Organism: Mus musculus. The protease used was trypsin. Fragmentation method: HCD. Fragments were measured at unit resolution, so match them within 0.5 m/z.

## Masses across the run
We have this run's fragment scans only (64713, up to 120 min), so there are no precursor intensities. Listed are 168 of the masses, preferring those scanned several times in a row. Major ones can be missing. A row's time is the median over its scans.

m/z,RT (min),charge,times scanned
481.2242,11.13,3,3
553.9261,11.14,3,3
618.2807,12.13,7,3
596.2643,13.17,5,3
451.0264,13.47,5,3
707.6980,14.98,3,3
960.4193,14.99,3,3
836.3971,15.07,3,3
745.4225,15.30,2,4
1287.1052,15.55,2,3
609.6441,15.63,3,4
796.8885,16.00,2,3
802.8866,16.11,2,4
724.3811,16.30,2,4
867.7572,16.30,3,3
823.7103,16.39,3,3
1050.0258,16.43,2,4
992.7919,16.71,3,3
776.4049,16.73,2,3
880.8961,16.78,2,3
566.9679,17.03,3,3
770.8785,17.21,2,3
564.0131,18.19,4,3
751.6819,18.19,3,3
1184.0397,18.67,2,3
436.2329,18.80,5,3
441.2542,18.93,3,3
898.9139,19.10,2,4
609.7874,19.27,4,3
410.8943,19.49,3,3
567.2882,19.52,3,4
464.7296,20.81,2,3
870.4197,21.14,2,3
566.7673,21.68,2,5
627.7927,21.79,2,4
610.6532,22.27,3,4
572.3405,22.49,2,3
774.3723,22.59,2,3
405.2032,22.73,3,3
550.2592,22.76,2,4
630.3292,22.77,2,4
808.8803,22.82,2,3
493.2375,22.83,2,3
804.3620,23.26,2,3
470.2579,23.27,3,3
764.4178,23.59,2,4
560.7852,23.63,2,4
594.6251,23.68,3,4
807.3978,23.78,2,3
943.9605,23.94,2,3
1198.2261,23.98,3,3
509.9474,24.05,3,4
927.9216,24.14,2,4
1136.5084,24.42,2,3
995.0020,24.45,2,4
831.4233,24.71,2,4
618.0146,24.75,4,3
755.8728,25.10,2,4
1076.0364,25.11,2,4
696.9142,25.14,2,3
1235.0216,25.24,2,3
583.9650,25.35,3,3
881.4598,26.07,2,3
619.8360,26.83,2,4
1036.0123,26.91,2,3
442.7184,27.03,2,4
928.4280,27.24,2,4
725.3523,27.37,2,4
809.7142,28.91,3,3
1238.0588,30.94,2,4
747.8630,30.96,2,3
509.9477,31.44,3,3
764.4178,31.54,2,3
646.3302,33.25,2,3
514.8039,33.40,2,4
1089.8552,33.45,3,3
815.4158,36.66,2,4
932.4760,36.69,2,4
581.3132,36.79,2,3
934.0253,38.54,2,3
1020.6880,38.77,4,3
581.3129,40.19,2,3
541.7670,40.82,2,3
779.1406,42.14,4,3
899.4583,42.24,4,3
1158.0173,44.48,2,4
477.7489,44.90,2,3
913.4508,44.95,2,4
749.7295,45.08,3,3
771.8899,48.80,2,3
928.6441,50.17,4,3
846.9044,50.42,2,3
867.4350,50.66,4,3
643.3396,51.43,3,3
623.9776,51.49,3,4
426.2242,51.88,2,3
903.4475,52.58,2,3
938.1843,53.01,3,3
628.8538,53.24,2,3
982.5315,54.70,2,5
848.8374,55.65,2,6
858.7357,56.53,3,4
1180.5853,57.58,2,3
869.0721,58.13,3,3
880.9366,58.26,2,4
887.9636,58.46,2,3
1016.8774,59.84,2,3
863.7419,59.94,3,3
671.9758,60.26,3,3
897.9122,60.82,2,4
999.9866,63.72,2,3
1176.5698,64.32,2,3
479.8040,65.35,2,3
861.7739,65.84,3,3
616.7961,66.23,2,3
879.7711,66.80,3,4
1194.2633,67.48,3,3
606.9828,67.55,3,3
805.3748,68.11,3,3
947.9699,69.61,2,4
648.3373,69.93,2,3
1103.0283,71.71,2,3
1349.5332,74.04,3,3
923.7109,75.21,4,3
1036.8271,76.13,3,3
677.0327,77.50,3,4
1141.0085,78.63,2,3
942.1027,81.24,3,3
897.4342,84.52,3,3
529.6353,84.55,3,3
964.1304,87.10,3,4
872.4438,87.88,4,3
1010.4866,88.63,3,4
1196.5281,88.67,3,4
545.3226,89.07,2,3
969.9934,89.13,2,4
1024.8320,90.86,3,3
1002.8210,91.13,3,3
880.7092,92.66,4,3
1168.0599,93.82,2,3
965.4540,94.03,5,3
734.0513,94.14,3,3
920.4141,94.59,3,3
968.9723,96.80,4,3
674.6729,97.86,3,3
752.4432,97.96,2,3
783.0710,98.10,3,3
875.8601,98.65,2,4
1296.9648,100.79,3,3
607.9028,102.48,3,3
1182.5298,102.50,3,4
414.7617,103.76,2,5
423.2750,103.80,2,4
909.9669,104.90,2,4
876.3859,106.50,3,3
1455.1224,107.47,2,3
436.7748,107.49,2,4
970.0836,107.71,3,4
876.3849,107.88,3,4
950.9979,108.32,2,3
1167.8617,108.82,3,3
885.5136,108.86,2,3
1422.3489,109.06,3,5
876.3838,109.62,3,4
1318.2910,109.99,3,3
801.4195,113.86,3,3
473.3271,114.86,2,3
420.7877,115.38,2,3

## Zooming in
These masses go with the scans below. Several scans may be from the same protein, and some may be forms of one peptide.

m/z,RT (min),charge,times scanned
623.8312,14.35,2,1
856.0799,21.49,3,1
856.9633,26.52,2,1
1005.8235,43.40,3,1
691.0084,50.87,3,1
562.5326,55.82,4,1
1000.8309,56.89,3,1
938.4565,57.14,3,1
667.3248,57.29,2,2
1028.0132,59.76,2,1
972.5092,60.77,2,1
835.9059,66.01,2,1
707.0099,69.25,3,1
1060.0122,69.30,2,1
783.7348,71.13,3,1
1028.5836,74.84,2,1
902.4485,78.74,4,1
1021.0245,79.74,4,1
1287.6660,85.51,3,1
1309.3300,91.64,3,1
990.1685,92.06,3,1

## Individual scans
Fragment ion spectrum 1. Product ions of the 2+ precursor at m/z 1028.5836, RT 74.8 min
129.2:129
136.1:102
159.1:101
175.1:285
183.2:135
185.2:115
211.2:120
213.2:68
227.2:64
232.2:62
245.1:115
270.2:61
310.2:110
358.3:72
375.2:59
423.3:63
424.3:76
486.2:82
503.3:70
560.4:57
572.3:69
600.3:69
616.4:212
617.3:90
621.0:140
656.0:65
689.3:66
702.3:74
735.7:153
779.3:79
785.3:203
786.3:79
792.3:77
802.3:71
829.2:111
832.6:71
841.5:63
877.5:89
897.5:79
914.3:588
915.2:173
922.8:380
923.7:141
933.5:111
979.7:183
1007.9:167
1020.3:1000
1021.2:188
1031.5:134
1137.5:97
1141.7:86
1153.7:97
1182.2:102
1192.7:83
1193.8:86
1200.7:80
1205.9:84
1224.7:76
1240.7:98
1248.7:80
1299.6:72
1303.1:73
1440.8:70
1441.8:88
Best hit: LVPLVNGVREFSEIQLSR [99%]
From: Monofunctional C1-tetrahydrofolate synthase, mitochondrial (Mthfd1l, Q3V3R1)
Interpreted peaks:
mz,ion
922.8,y16^2
175.1,y1
616.4,y5
979.7,y8
185.2,a2
245.1,y2-NH3
310.2,b3
617.3,y5 iso1
486.2,y4-NH3
792.3,b8
1224.7,b11
358.3,y3-NH3
832.6,y7
503.3,y4
1440.8,b13
213.2,b2
841.5,b15^2
423.3,b4
375.2,y3

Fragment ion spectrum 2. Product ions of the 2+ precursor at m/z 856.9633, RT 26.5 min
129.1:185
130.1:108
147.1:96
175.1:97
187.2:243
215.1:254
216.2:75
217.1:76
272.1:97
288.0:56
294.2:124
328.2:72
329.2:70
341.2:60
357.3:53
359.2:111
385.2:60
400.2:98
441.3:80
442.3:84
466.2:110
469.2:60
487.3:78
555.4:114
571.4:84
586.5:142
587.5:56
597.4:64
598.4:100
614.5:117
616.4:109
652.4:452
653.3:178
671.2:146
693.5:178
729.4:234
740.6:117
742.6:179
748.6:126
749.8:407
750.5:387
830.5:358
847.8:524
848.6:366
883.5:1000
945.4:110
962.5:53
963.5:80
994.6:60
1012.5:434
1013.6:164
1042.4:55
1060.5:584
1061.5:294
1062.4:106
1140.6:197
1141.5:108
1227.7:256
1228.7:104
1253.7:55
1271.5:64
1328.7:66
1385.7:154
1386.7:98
Best hit: TILGTSKEPSLGEQPR [99%]
From: Microtubule cross-linking factor 1 (Mtcl1, Q3UHU5)
Interpreted peaks:
mz,ion
883.5,y8
847.8,parent-H2O^2
1012.5,y9
749.8,y14^2
830.5,b8
1227.7,y11
215.1,b2
187.2,a2
1140.6,y10
693.5,y13^2
1013.6,y9 iso1
1385.7,y13
586.5,y5
614.5,y11^2
555.4,b6-H2O
1141.5,y10 iso1
1228.7,y11 iso1
1386.7,y13 iso1
400.2,y3
175.1,y1
272.1,y2
442.3,y8^2
328.2,b3
1328.7,y12
385.2,b4
469.2,b5-NH3
994.6,y9-H2O
587.5,y5 iso1
357.3,a4

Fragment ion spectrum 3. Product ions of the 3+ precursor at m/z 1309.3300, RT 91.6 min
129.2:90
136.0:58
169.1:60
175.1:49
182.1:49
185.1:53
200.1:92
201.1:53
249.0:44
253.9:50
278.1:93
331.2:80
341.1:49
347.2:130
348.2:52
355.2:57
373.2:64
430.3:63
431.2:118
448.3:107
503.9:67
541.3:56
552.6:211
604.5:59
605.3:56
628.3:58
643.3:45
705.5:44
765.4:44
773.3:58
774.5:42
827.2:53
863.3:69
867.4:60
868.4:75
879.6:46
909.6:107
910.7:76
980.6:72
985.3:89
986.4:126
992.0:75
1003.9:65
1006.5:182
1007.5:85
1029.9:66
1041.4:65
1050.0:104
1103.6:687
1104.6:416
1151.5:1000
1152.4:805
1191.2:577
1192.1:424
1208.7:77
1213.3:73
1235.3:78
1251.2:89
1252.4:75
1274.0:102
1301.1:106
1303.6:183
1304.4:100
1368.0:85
Best hit: QAFTPSSTMMEVFLQEKPPAVATSTAAPPPPSSPLPSK with an M+1 precursor [80%]
From: Ubiquitin-associated protein 2-like (Ubap2l, Q80X50), if the peptide is right
Interpreted peaks:
mz,ion
1151.5,b21-H2O^2
1103.6,y11
1104.6,y11 iso1
552.6,y11^2
1006.5,y10
347.2,b3
431.2,b4-NH3
448.3,b4
909.6,y9
1050.0,y22^2
200.1,b2
129.2,y1-H2O
985.3,y21^2
1007.5,y10 iso1
331.2,y3
910.7,y9 iso1
503.9,y10^2
628.3,y6
541.3,y5
182.1,b2-H2O
879.6,y19-H2O^2

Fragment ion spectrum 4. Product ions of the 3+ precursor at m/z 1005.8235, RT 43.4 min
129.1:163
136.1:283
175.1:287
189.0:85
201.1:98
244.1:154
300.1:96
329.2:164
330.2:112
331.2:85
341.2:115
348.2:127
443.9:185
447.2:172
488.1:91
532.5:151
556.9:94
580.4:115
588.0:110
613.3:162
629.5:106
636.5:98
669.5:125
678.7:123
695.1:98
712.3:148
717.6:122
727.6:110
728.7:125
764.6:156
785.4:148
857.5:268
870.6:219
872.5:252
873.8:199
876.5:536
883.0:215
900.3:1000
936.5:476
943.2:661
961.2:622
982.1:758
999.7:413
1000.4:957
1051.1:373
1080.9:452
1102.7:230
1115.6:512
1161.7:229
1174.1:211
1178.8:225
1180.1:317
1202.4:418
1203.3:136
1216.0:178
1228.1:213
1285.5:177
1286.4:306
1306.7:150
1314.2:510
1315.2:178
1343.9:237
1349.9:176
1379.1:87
Best hit: TSEAGPDKETASTLVQ[Deamidated]EASPELSPEERR [90%]
From: Cholesin (Chlsn, Q9CXL3)
Interpreted peaks:
mz,ion
943.2,y26^3
876.5,y24^3
1115.6,y20^2
1314.2,y24^2
1051.1,y19^2
1180.1,y21^2
175.1,y1
857.5,y23^3
873.8,b17^2
443.9,y7^2
1285.5,y23^2
1349.9,y25^2
588.0,b12^2
695.1,b14^2
300.1,b3-H2O
556.9,y9^2
189.0,b2

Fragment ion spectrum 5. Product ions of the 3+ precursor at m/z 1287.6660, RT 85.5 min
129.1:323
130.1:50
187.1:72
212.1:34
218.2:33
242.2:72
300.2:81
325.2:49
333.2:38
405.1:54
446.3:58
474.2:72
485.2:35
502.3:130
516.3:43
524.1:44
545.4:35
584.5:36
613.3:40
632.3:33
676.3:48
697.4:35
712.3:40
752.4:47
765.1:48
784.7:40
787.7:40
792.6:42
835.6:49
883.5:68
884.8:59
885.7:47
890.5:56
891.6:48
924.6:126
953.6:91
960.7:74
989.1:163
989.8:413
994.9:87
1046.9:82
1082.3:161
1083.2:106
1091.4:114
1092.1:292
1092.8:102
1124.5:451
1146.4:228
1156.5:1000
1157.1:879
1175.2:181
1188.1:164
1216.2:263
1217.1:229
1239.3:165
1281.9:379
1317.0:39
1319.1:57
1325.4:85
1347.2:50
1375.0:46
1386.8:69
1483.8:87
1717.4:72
Best hit: DAIKPNLMQTLEGTPVFVHAGPFANIAHGNSSVLADK with an M+1 precursor [50%]; DAIKPNLMQTLEGTPVFVHAGPFAN[Deamidated]IAHGNSSVLADK [15%]; DAIKPNLMQTLEGTPVFVHAGPFANIAHGN[Deamidated]SSVLADK [5%]
From: Monofunctional C1-tetrahydrofolate synthase, mitochondrial (Mthfd1l, Q3V3R1), if the peptide is right
Interpreted peaks for the first candidate:
mz,ion
129.1,y1-H2O
1216.2,y24-H2O^2
1188.1,y34^3
1082.3,b20^2
953.6,y19^2
1325.4,b25^2
1046.9,b19^2
300.2,b3
187.1,b2
883.5,b8
884.8,y18^2
446.3,y4
890.5,y9
752.4,b7
1375.0,y27^2
613.3,b11^2
333.2,y3
545.4,y5
632.3,y6

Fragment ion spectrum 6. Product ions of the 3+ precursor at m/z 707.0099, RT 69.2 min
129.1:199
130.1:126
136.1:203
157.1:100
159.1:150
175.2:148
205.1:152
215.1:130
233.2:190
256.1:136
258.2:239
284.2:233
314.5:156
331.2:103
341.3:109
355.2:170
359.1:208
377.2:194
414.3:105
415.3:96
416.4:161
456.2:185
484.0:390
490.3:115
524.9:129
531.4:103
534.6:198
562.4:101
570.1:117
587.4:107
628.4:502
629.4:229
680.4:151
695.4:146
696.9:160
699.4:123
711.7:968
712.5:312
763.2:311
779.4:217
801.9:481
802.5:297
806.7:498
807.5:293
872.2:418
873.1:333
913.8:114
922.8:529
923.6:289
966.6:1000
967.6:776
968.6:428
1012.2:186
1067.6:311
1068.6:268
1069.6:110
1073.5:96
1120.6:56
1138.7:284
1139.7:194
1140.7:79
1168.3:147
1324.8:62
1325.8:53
Best hit: GSMTMSCPWATPQLPDKLR [99%]
From: Monofunctional C1-tetrahydrofolate synthase, mitochondrial (Mthfd1l, Q3V3R1)
Interpreted peaks:
mz,ion
966.6,y8
711.7,y12^2
967.6,y8 iso1
922.8,y16^2
628.4,y5
806.7,y14^2
872.2,y15^2
484.0,y8^2
763.2,y13^2
1067.6,y9
1138.7,y10
1068.6,y9 iso1
258.2,b3-H2O
629.4,y5 iso1
359.1,b4-H2O
534.6,y9^2
377.2,b4
1139.7,y10 iso1
416.4,y3
159.1,imm. W
175.2,y1
570.1,y10^2
490.3,b5-H2O
531.4,y4
157.1,y1-H2O
1324.8,y11
1120.6,y10-H2O
1325.8,y11 iso1

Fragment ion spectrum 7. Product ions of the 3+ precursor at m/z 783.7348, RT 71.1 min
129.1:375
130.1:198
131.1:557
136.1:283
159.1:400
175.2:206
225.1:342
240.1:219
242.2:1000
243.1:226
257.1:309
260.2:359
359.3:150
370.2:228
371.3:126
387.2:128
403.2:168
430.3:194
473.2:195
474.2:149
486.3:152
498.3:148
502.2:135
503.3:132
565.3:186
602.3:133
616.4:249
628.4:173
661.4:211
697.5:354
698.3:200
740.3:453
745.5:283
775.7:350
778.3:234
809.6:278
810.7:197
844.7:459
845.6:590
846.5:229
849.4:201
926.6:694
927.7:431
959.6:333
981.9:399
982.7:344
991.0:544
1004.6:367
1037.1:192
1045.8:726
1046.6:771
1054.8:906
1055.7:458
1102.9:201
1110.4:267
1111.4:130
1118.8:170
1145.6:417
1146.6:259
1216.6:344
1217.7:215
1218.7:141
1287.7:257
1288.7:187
Best hit: LQQQYASDKAAWDVEWAVLK [99%]
From: Microtubule cross-linking factor 1 (Mtcl1, Q3UHU5)
Interpreted peaks:
mz,ion
242.2,b2
1054.8,y18^2
1045.8,b18^2
926.6,y16^2
991.0,y17^2
844.7,y15^2 or y7
1145.6,y9
159.1,imm. W
129.1,y1-H2O
260.2,y2
1216.6,y10
225.1,b2-NH3
959.6,y8
745.5,y6
136.1,imm. Y
809.6,y14^2
1146.6,y9 iso1
1287.7,y11
616.4,y5
370.2,b3
1217.7,y10 iso1
661.4,b5
430.3,y4
1288.7,y11 iso1
1118.8,y19^2
359.3,y3
498.3,b4

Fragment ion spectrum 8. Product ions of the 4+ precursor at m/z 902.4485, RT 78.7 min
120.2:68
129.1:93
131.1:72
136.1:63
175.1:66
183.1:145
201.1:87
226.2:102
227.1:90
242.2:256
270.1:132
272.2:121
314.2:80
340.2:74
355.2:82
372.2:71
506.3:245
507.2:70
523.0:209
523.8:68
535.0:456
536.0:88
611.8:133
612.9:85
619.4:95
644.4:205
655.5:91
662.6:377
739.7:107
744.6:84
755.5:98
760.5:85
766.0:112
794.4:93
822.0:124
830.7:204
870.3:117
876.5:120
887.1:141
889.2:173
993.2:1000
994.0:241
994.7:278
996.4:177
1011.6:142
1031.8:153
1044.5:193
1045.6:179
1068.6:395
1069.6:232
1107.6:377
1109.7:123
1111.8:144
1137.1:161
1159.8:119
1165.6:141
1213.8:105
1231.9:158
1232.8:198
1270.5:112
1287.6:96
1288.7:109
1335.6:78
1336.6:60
Best hit: LSSPELPKPWDSGDLPLDEENPNSLQELPHPR [99%]
From: Protein TALPID3 (Talpid3, E9PV87)
Interpreted peaks:
mz,ion
993.2,y17^2
662.6,y17^3
506.3,y4
644.4,y11^2
183.1,b2-H2O
1165.6,y31^3
887.1,y23^3
270.1,b3-H2O
272.2,y2
876.5,y7
766.0,y13^2
755.5,b14^2
1287.6,y11
619.4,y5
201.1,b2
507.2,y4 iso1
175.1,y1

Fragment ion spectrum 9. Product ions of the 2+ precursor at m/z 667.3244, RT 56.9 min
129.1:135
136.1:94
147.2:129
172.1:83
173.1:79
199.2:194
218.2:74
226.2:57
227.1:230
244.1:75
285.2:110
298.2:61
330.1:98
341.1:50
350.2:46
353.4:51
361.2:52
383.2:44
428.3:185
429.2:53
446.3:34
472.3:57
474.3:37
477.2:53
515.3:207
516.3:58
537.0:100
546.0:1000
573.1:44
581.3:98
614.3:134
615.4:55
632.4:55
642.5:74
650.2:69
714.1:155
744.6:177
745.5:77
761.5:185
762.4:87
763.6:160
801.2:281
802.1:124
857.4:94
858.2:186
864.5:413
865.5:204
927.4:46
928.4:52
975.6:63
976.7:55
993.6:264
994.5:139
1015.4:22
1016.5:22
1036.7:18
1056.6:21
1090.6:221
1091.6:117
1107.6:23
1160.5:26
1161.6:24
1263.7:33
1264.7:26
Best hit: GDAPECFVSPLAK [99%]
From: Monofunctional C1-tetrahydrofolate synthase, mitochondrial (Mthfd1l, Q3V3R1)
Interpreted peaks:
mz,ion
546.0,y10^2
864.5,y8
993.6,y9
227.1,b3-NH3
1090.6,y10
515.3,y5
865.5,y8 iso1
761.5,y7
428.3,y4
994.5,y9 iso1
129.1,y1-H2O
614.3,y6
147.2,y1
1091.6,y10 iso1
537.0,y10-H2O^2
581.3,y11^2
762.4,y7 iso1
173.1,b2
244.1,b3
218.2,y2
516.3,y5 iso1
226.2,b3-H2O
615.4,y6 iso1
429.2,y4 iso1
341.1,b4
573.1,b6

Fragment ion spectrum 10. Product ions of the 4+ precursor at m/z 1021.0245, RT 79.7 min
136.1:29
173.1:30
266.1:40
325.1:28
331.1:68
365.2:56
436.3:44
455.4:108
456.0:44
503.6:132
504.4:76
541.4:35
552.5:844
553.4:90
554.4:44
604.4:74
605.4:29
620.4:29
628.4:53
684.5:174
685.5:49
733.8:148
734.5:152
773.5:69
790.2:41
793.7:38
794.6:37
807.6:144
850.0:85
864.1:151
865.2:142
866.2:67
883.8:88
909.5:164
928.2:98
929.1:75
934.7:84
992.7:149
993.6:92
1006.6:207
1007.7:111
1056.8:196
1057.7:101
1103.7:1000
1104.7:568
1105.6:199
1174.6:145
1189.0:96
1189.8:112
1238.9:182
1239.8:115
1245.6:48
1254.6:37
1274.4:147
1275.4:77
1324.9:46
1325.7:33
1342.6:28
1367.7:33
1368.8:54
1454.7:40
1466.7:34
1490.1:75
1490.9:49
Best hit: RQAFTPSSTMMEVFLQEKPPAVATSTAAPPPPSSPLPSK [99%]
From: Ubiquitin-associated protein 2-like (Ubap2l, Q80X50)
Interpreted peaks:
mz,ion
1103.7,y11
552.5,y11^2
1104.7,y11 iso1
1006.6,y10
1056.8,b18^2
1238.9,b22^2
684.5,b12^2 or b6-NH3
909.5,y9
864.1,b15^2
992.7,b17^2
733.8,b13^2
1274.4,b23^2
1174.6,y12
807.6,b14^2
1007.7,y10 iso1
455.4,y9^2
928.2,b16^2 or y20-H2O^2
1189.0,b21^2
883.8,b24^3
850.0,b23^3
1490.1,b28^2
604.4,b5
331.1,y3
628.4,y6
1245.6,y13
1324.9,b24^2
541.4,y5
1466.7,b13
1367.7,b12
605.4,b5 iso1

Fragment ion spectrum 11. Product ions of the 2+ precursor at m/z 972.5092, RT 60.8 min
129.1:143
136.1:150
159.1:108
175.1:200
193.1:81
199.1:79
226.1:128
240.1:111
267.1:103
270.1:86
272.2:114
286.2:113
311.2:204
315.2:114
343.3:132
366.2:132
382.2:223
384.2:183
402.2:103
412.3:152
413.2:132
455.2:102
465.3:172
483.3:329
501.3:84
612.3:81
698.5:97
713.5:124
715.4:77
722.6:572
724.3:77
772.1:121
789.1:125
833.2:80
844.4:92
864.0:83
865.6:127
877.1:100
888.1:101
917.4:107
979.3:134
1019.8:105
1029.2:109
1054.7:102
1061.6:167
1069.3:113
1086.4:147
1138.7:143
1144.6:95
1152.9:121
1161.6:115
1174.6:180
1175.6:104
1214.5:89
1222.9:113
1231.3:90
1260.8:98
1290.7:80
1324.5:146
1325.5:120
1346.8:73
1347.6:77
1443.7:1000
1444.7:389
Best hit: AAATSVPGDLSGTETNLLAR [90%]
From: Protein TALPID3 (Talpid3, E9PV87)
Interpreted peaks:
mz,ion
1443.7,y14
722.6,y14^2
1444.7,y14 iso1
483.3,b6-H2O
175.1,y1
384.2,b5-H2O
1174.6,y11
1061.6,y10
865.6,b10-H2O
772.1,y15^2
315.2,b4
917.4,y8
1175.6,y11 iso1
402.2,b5
455.2,y4-NH3
501.3,b6
1346.8,y13

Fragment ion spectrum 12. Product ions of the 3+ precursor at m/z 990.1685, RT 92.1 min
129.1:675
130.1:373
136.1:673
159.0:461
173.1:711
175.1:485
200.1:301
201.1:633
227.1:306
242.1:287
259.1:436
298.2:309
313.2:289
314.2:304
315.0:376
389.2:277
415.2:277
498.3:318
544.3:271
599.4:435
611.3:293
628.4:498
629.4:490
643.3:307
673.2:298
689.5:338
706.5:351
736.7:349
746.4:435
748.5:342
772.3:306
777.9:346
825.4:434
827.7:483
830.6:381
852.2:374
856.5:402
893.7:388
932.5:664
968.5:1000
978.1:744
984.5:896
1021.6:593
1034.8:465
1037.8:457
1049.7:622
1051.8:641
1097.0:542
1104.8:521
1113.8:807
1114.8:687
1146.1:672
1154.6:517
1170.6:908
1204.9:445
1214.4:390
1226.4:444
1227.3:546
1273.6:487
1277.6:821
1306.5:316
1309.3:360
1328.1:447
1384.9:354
Best hit: AELTTLLEQ[Deamidated]WEKDHGSGQDMVPILTR [50%]; AELTTLLEQWEKDHGSGQDMVPILTR with an M+1 precursor [35%]
A deamidated peptide is hard to tell from a heavier isotope of the unmodified one.
From: DDB1- and CUL4-associated factor 1 (Dcaf1, Q80TR8)
Interpreted peaks for the first candidate:
mz,ion
1170.6,y20^2
984.5,parent-H2O^3
1277.6,y22^2
173.1,a2
932.5,b25^3
201.1,b2
1049.7,y18^2
1227.3,y21^2
1273.6,y12
175.1,y1
827.7,y15^2
159.0,imm. W
1328.1,y23^2
599.4,y5
1384.9,y24^2
314.2,b3
611.3,b6-H2O
389.2,y3
415.2,b4

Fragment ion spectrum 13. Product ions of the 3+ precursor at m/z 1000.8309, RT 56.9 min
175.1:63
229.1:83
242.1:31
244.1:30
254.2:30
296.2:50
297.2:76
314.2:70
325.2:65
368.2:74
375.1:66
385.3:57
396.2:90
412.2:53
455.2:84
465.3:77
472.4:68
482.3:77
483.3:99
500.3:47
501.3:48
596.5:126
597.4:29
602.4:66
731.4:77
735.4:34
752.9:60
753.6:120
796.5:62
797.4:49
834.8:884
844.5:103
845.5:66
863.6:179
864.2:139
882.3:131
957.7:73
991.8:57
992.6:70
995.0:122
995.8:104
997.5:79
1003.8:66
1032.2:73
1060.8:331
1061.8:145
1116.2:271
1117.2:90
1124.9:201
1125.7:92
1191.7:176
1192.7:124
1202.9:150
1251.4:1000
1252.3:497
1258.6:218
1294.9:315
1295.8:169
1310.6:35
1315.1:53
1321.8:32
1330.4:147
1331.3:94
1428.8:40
Best hit: GNGLASPGVQGGGGEGNSPSEPHLLETINVR [99%]
From: Microtubule cross-linking factor 1 (Mtcl1, Q3UHU5)
Interpreted peaks:
mz,ion
1251.4,y25^2
834.8,y25^3
1060.8,y21^2
1294.9,y26^2
1124.9,y22^2
863.6,b10-H2O or y26^3
1191.7,y10
1202.9,y24^2
1330.4,y27^2
882.3,y16^2
596.5,y10^2
1192.7,y10 iso1
753.6,b9
844.5,y7
483.3,b6-NH3 or y4-H2O
396.2,b5-NH3
229.1,b3
731.4,y6
482.3,b6-H2O
957.7,y8
1032.2,y20^2
472.4,a6
602.4,y5
1003.8,y19^2
845.5,y7 iso1
325.2,b4-NH3
175.1,y1
752.9,y13^2
385.3,a5
501.3,y4
500.3,b6
735.4,b9-H2O

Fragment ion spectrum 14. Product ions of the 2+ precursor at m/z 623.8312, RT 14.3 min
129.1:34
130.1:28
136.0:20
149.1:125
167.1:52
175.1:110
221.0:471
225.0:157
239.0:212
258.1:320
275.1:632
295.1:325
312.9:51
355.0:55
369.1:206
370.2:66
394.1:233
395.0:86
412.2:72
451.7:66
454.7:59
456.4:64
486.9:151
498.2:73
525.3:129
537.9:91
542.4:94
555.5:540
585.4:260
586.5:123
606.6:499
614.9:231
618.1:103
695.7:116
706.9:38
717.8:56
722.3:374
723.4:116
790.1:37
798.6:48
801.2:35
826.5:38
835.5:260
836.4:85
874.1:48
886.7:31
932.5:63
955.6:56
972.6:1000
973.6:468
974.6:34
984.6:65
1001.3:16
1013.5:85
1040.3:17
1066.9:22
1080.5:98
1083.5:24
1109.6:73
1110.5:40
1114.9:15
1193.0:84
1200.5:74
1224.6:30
Best hit: HHHLHPLAER [99%]
From: Microtubule cross-linking factor 1 (Mtcl1, Q3UHU5)
Interpreted peaks:
mz,ion
972.6,y8
275.1,b2
555.5,y9^2
973.6,y8 iso1
722.3,y6
585.4,y5
835.5,y7
394.1,b3-H2O
614.9,parent-H2O^2
486.9,y8^2
525.3,b4
586.5,y5 iso1
723.4,y6 iso1
175.1,y1
395.0,b3-H2O iso1
836.4,y7 iso1
1109.6,y9
412.2,b3
955.6,y8-NH3
1110.5,y9 iso1

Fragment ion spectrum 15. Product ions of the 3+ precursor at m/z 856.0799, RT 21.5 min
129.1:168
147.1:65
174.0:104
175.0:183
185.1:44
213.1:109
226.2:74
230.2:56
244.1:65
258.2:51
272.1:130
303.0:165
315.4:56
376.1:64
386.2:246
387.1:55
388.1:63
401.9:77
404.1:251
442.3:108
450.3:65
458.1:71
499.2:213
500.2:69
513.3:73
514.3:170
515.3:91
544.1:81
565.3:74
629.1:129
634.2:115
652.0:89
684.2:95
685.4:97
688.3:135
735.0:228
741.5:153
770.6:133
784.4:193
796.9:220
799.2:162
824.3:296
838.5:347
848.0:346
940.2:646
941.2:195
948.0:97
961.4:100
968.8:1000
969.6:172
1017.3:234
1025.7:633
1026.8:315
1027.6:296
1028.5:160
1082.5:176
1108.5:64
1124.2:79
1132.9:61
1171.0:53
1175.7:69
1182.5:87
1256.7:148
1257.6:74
Best hit: [Acetyl]-METLNGPAGGGAPDTKPQPAGQHHR [99%]
From: Microtubule cross-linking factor 1 (Mtcl1, Q3UHU5)
Interpreted peaks:
mz,ion
968.8,y20^2
940.2,y19^2
1025.7,y21^2
838.5,b8-H2O
404.1,b3
386.2,b3-H2O
735.0,y13^2
499.2,b4-H2O
784.4,y7-H2O
175.0,y1
303.0,b2
799.2,y15^2
1256.7,y11
688.3,b6
770.6,y14^2 or b16^2
629.1,y11^2
634.2,y5
174.0,b1
684.2,y21^3
401.9,y7^2
1257.6,y11 iso1
458.1,y12^3
500.2,b4-H2O iso1
376.1,a3
1132.9,y23^2
387.1,b3-H2O iso1

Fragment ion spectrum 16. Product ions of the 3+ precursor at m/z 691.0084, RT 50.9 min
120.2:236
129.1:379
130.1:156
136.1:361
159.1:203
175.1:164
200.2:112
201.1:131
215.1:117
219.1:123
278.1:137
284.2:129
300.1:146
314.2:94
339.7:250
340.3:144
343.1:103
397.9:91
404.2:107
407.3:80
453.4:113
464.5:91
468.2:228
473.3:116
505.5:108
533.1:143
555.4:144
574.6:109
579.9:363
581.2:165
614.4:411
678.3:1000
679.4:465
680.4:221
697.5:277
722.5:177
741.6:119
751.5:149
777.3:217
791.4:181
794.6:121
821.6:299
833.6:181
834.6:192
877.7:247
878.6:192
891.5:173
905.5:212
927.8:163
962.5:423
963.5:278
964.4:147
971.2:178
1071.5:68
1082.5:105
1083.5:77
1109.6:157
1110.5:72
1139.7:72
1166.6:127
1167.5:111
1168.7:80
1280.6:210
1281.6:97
Best hit: IDRYTQQGFGNLPICM[Oxidation]AK [99%]
From: Monofunctional C1-tetrahydrofolate synthase, mitochondrial (Mthfd1l, Q3V3R1)
Interpreted peaks:
mz,ion
678.3,y6
679.4,y6 iso1
962.5,y9 or b8
129.1,y1-H2O
136.1,imm. Y
697.5,b12^2
339.7,y6^2
120.2,imm. F
468.2,y4
777.3,b6
905.5,y8 or b7
1280.6,b11
791.4,y7
581.2,y5
927.8,b16^2
1109.6,y10 or b9
555.4,y10^2 or b9^2
201.1,a2 or y2-NH3
1166.6,y11 or b10
453.4,b7^2 or y8^2
200.2,y2-H2O
1281.6,b11 iso1

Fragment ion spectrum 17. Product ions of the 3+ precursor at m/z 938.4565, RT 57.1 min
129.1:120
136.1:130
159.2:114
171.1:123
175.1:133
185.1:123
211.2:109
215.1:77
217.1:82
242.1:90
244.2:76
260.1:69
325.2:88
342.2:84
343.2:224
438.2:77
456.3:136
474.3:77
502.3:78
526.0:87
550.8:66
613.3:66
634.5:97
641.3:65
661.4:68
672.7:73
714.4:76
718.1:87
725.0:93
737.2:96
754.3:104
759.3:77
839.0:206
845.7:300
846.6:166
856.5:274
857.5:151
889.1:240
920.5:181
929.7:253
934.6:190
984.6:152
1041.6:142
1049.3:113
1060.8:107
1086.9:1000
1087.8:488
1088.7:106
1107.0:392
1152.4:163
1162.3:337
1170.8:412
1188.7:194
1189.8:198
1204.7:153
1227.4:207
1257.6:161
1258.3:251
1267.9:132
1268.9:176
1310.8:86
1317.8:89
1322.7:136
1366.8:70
Best hit: SATTLQDEDYMLQIYGKPVYQGHR [99%]
From: Protein TALPID3 (Talpid3, E9PV87)
Interpreted peaks:
mz,ion
1170.8,y19^2
1107.0,y18^2
845.7,y14^2
856.5,y7
343.2,b4-H2O
1227.4,y20^2
1268.9,y21-H2O^2
1204.7,y10
984.6,y8
857.5,y7 iso1
1041.6,y9
456.3,b5-H2O
175.1,y1
136.1,imm. Y
159.2,b2
1049.3,y17^2
242.1,b3-H2O
1317.8,y11
474.3,b5
714.4,y12-H2O^2
260.1,b3

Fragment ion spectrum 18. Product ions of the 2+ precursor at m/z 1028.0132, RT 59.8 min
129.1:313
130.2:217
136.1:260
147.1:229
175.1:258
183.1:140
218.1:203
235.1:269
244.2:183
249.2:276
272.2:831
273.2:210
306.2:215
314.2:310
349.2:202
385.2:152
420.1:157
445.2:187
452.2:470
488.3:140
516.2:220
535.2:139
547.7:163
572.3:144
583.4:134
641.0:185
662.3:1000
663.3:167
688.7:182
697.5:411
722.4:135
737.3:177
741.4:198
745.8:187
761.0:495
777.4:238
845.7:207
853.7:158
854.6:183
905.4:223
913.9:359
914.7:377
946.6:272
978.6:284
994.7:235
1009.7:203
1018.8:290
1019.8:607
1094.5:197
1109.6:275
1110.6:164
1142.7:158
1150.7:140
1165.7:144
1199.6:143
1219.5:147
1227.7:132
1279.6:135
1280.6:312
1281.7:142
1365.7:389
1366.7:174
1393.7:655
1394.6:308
Against scan 16, this peptide measures about 15.99 Da lighter. Shared peaks include scan 16's b6, b11 and b12^2. Moved by the same mass: scan 16's y4 to 452.2, y6 to 662.3.
Best hit: IDRYTQQGFGNLPICMAK [99%]
From: Monofunctional C1-tetrahydrofolate synthase, mitochondrial (Mthfd1l, Q3V3R1)
Interpreted peaks:
mz,ion
662.3,y6
1393.7,b12
452.2,y4
697.5,b12^2
913.9,y16^2
129.1,y1-H2O
1280.6,b11
1394.6,b12 iso1
1109.6,b9
946.6,y9
136.1,imm. Y
777.4,b6
147.1,y1
905.4,b7
218.1,y2
349.2,y3
641.0,b11^2
663.3,y6 iso1
1110.6,b9 iso1
385.2,b3
1281.7,b11 iso1
1150.7,y11

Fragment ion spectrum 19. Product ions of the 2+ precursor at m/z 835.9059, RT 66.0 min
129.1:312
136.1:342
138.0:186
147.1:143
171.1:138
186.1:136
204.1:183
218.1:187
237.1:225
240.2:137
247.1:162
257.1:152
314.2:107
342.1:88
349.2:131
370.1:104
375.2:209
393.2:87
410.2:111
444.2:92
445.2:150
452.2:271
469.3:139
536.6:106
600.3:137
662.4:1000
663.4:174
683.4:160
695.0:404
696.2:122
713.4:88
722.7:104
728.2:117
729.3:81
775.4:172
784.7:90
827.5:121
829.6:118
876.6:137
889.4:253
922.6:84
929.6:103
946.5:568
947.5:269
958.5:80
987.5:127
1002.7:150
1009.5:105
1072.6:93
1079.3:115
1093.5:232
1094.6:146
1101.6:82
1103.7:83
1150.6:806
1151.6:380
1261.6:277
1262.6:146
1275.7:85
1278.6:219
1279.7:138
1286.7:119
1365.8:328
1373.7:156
Compared with scan 18, the neutral mass is about 384.21 Da lighter. Recurring here: that scan's y1, y2, y3, y4, y6, y9 and y11. Shifted by that mass: that scan's b6 to 393.2 (b3 here), b12 to 1009.5 (b9 here).
Best hit: YTQQGFGNLPICMAK [99%]
From: Monofunctional C1-tetrahydrofolate synthase, mitochondrial (Mthfd1l, Q3V3R1)
Interpreted peaks:
mz,ion
662.4,y6
1150.6,y11
946.5,y9
1151.6,y11 iso1
129.1,y1-H2O
1261.6,y12-NH3
452.2,y4
947.5,y9 iso1
889.4,y8
1093.5,y10
237.1,a2
1278.6,y12
375.2,b3-H2O
218.1,y2
663.4,y6 iso1
775.4,y7
247.1,b2-H2O
445.2,y8^2
1094.6,y10 iso1
1262.6,y12-NH3 iso1
147.1,y1
1279.7,y12 iso1
349.2,y3
1009.5,b9
393.2,b3

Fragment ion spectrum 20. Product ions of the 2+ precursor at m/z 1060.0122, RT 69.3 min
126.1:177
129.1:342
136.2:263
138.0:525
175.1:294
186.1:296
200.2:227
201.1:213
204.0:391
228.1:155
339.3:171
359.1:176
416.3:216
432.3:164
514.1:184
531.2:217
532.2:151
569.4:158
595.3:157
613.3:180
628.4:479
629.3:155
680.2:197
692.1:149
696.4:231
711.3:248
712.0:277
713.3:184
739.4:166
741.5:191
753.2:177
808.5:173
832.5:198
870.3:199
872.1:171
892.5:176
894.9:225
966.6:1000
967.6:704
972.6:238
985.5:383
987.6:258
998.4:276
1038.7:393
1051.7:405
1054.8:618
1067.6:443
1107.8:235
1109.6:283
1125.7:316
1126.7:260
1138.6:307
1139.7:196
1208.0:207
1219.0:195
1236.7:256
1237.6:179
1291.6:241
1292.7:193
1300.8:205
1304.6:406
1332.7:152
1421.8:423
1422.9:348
Same neutral mass as scan 6, in a different charge state and at about the same time. Recurring here: that scan's y3, y4, y5, y8, y9, y10, y12^2 and y15^2.
Best hit: GSMTMSCPWATPQLPDKLR [99%]
From: Monofunctional C1-tetrahydrofolate synthase, mitochondrial (Mthfd1l, Q3V3R1)
Interpreted peaks:
mz,ion
966.6,y8
967.6,y8 iso1
628.4,y5
1067.6,y9
1421.8,y12
1422.9,y12 iso1
1138.6,y10
175.1,y1
711.3,y12^2
531.2,y4
416.3,y3
680.2,b7-H2O
1139.7,y10 iso1
741.5,y6
359.1,b4-H2O
872.1,y15^2
595.3,b6
629.3,y5 iso1

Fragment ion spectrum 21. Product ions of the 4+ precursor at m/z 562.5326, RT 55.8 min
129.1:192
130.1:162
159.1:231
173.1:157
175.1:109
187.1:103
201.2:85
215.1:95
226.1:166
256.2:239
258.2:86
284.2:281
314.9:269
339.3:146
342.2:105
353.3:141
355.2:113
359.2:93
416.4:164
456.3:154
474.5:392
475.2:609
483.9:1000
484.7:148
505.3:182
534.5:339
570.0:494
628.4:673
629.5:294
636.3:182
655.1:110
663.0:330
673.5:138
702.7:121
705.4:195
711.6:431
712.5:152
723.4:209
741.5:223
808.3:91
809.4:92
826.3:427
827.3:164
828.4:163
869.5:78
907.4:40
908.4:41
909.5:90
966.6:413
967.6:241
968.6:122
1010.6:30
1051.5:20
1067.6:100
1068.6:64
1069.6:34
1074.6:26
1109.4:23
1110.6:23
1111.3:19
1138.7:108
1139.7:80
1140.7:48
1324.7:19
Relative to scan 20, the neutral mass is about 128.09 Da heavier. Recurring here: scan 20's y1, y3, y5, y6, y8, y9, y10 and y12^2. Shifted by that mass: scan 20's b6 to 723.4 (b7 here).
Best hit: KGSMTMSCPWATPQLPDKLR [99%]
From: Monofunctional C1-tetrahydrofolate synthase, mitochondrial (Mthfd1l, Q3V3R1)
Interpreted peaks:
mz,ion
483.9,y8^2
628.4,y5
570.0,y10^2
711.6,y12^2
826.3,b8
966.6,y8
534.5,y9^2
663.0,y11^2
629.5,y5 iso1
314.9,y5^2
967.6,y8 iso1
256.2,b3-NH3
159.1,imm. W
741.5,y6
723.4,b7
705.4,b7-H2O
505.3,b5
636.3,b6
416.4,y3
827.3,b8 iso1
702.7,y12-H2O^2
175.1,y1
1138.7,y10
1067.6,y9
809.4,b8-NH3
808.3,b8-H2O
1139.7,y10 iso1
869.5,y7
1068.6,y9 iso1
907.4,b17-H2O^2
1109.4,b10
1324.7,y11

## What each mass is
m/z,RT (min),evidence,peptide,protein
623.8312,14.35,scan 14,HHHLHPLAER,Mtcl1
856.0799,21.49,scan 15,[Acetyl]-METLNGPAGGGAPDTKPQPAGQHHR,Mtcl1
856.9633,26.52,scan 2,TILGTSKEPSLGEQPR,Mtcl1
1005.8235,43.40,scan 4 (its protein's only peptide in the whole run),TSEAGPDKETASTLVQ[Deamidated]EASPELSPEERR,Chlsn (rests on one peptide)
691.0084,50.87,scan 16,IDRYTQQGFGNLPICM[Oxidation]AK,Mthfd1l
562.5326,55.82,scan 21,KGSMTMSCPWATPQLPDKLR,Mthfd1l
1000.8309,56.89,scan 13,GNGLASPGVQGGGGEGNSPSEPHLLETINVR,Mtcl1
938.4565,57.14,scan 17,SATTLQDEDYMLQIYGKPVYQGHR,Talpid3
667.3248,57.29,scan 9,GDAPECFVSPLAK,Mthfd1l
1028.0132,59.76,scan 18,IDRYTQQGFGNLPICMAK,Mthfd1l
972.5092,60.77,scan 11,AAATSVPGDLSGTETNLLAR,Talpid3
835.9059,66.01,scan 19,YTQQGFGNLPICMAK,Mthfd1l
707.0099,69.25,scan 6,GSMTMSCPWATPQLPDKLR,Mthfd1l
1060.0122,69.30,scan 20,GSMTMSCPWATPQLPDKLR,Mthfd1l
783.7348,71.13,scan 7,LQQQYASDKAAWDVEWAVLK,Mtcl1
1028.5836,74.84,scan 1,LVPLVNGVREFSEIQLSR,Mthfd1l
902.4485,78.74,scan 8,LSSPELPKPWDSGDLPLDEENPNSLQELPHPR,Talpid3
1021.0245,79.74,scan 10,RQAFTPSSTMMEVFLQEKPPAVATSTAAPPPPSSPLPSK,Ubap2l
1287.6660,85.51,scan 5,DAIKPNLMQTLEGTPVFVHAGPFANIAHGNSSVLADK with an M+1 precursor (uncertain),"Mthfd1l, if the peptide is right"
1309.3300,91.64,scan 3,QAFTPSSTMMEVFLQEKPPAVATSTAAPPPPSSPLPSK with an M+1 precursor (uncertain),"Ubap2l, if the peptide is right"
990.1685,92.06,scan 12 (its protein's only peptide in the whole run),AELTTLLEQ[Deamidated]WEKDHGSGQDMVPILTR (uncertain),Dcaf1 (rests on one peptide)

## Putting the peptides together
- Scans 1, 6, 9, 16, 18, 19, 20 and 21: 6 peptides of Monofunctional C1-tetrahydrofolate synthase, mitochondrial (Mthfd1l, Q3V3R1). These scans cover residues 192-204, 242-261, 521-538 and 891-908 of its 977 residues. Scan 5 may belong here too.
- Scans 2, 7, 13, 14 and 15: 5 peptides of Microtubule cross-linking factor 1 (Mtcl1, Q3UHU5). These scans cover residues 1-35, 303-318, 838-868 and 1155-1174 of its 1945 residues.
- Scans 8, 11 and 17: 3 peptides of Protein TALPID3 (Talpid3, E9PV87). These scans cover residues 635-658, 1034-1053 and 1144-1175 of its 1520 residues.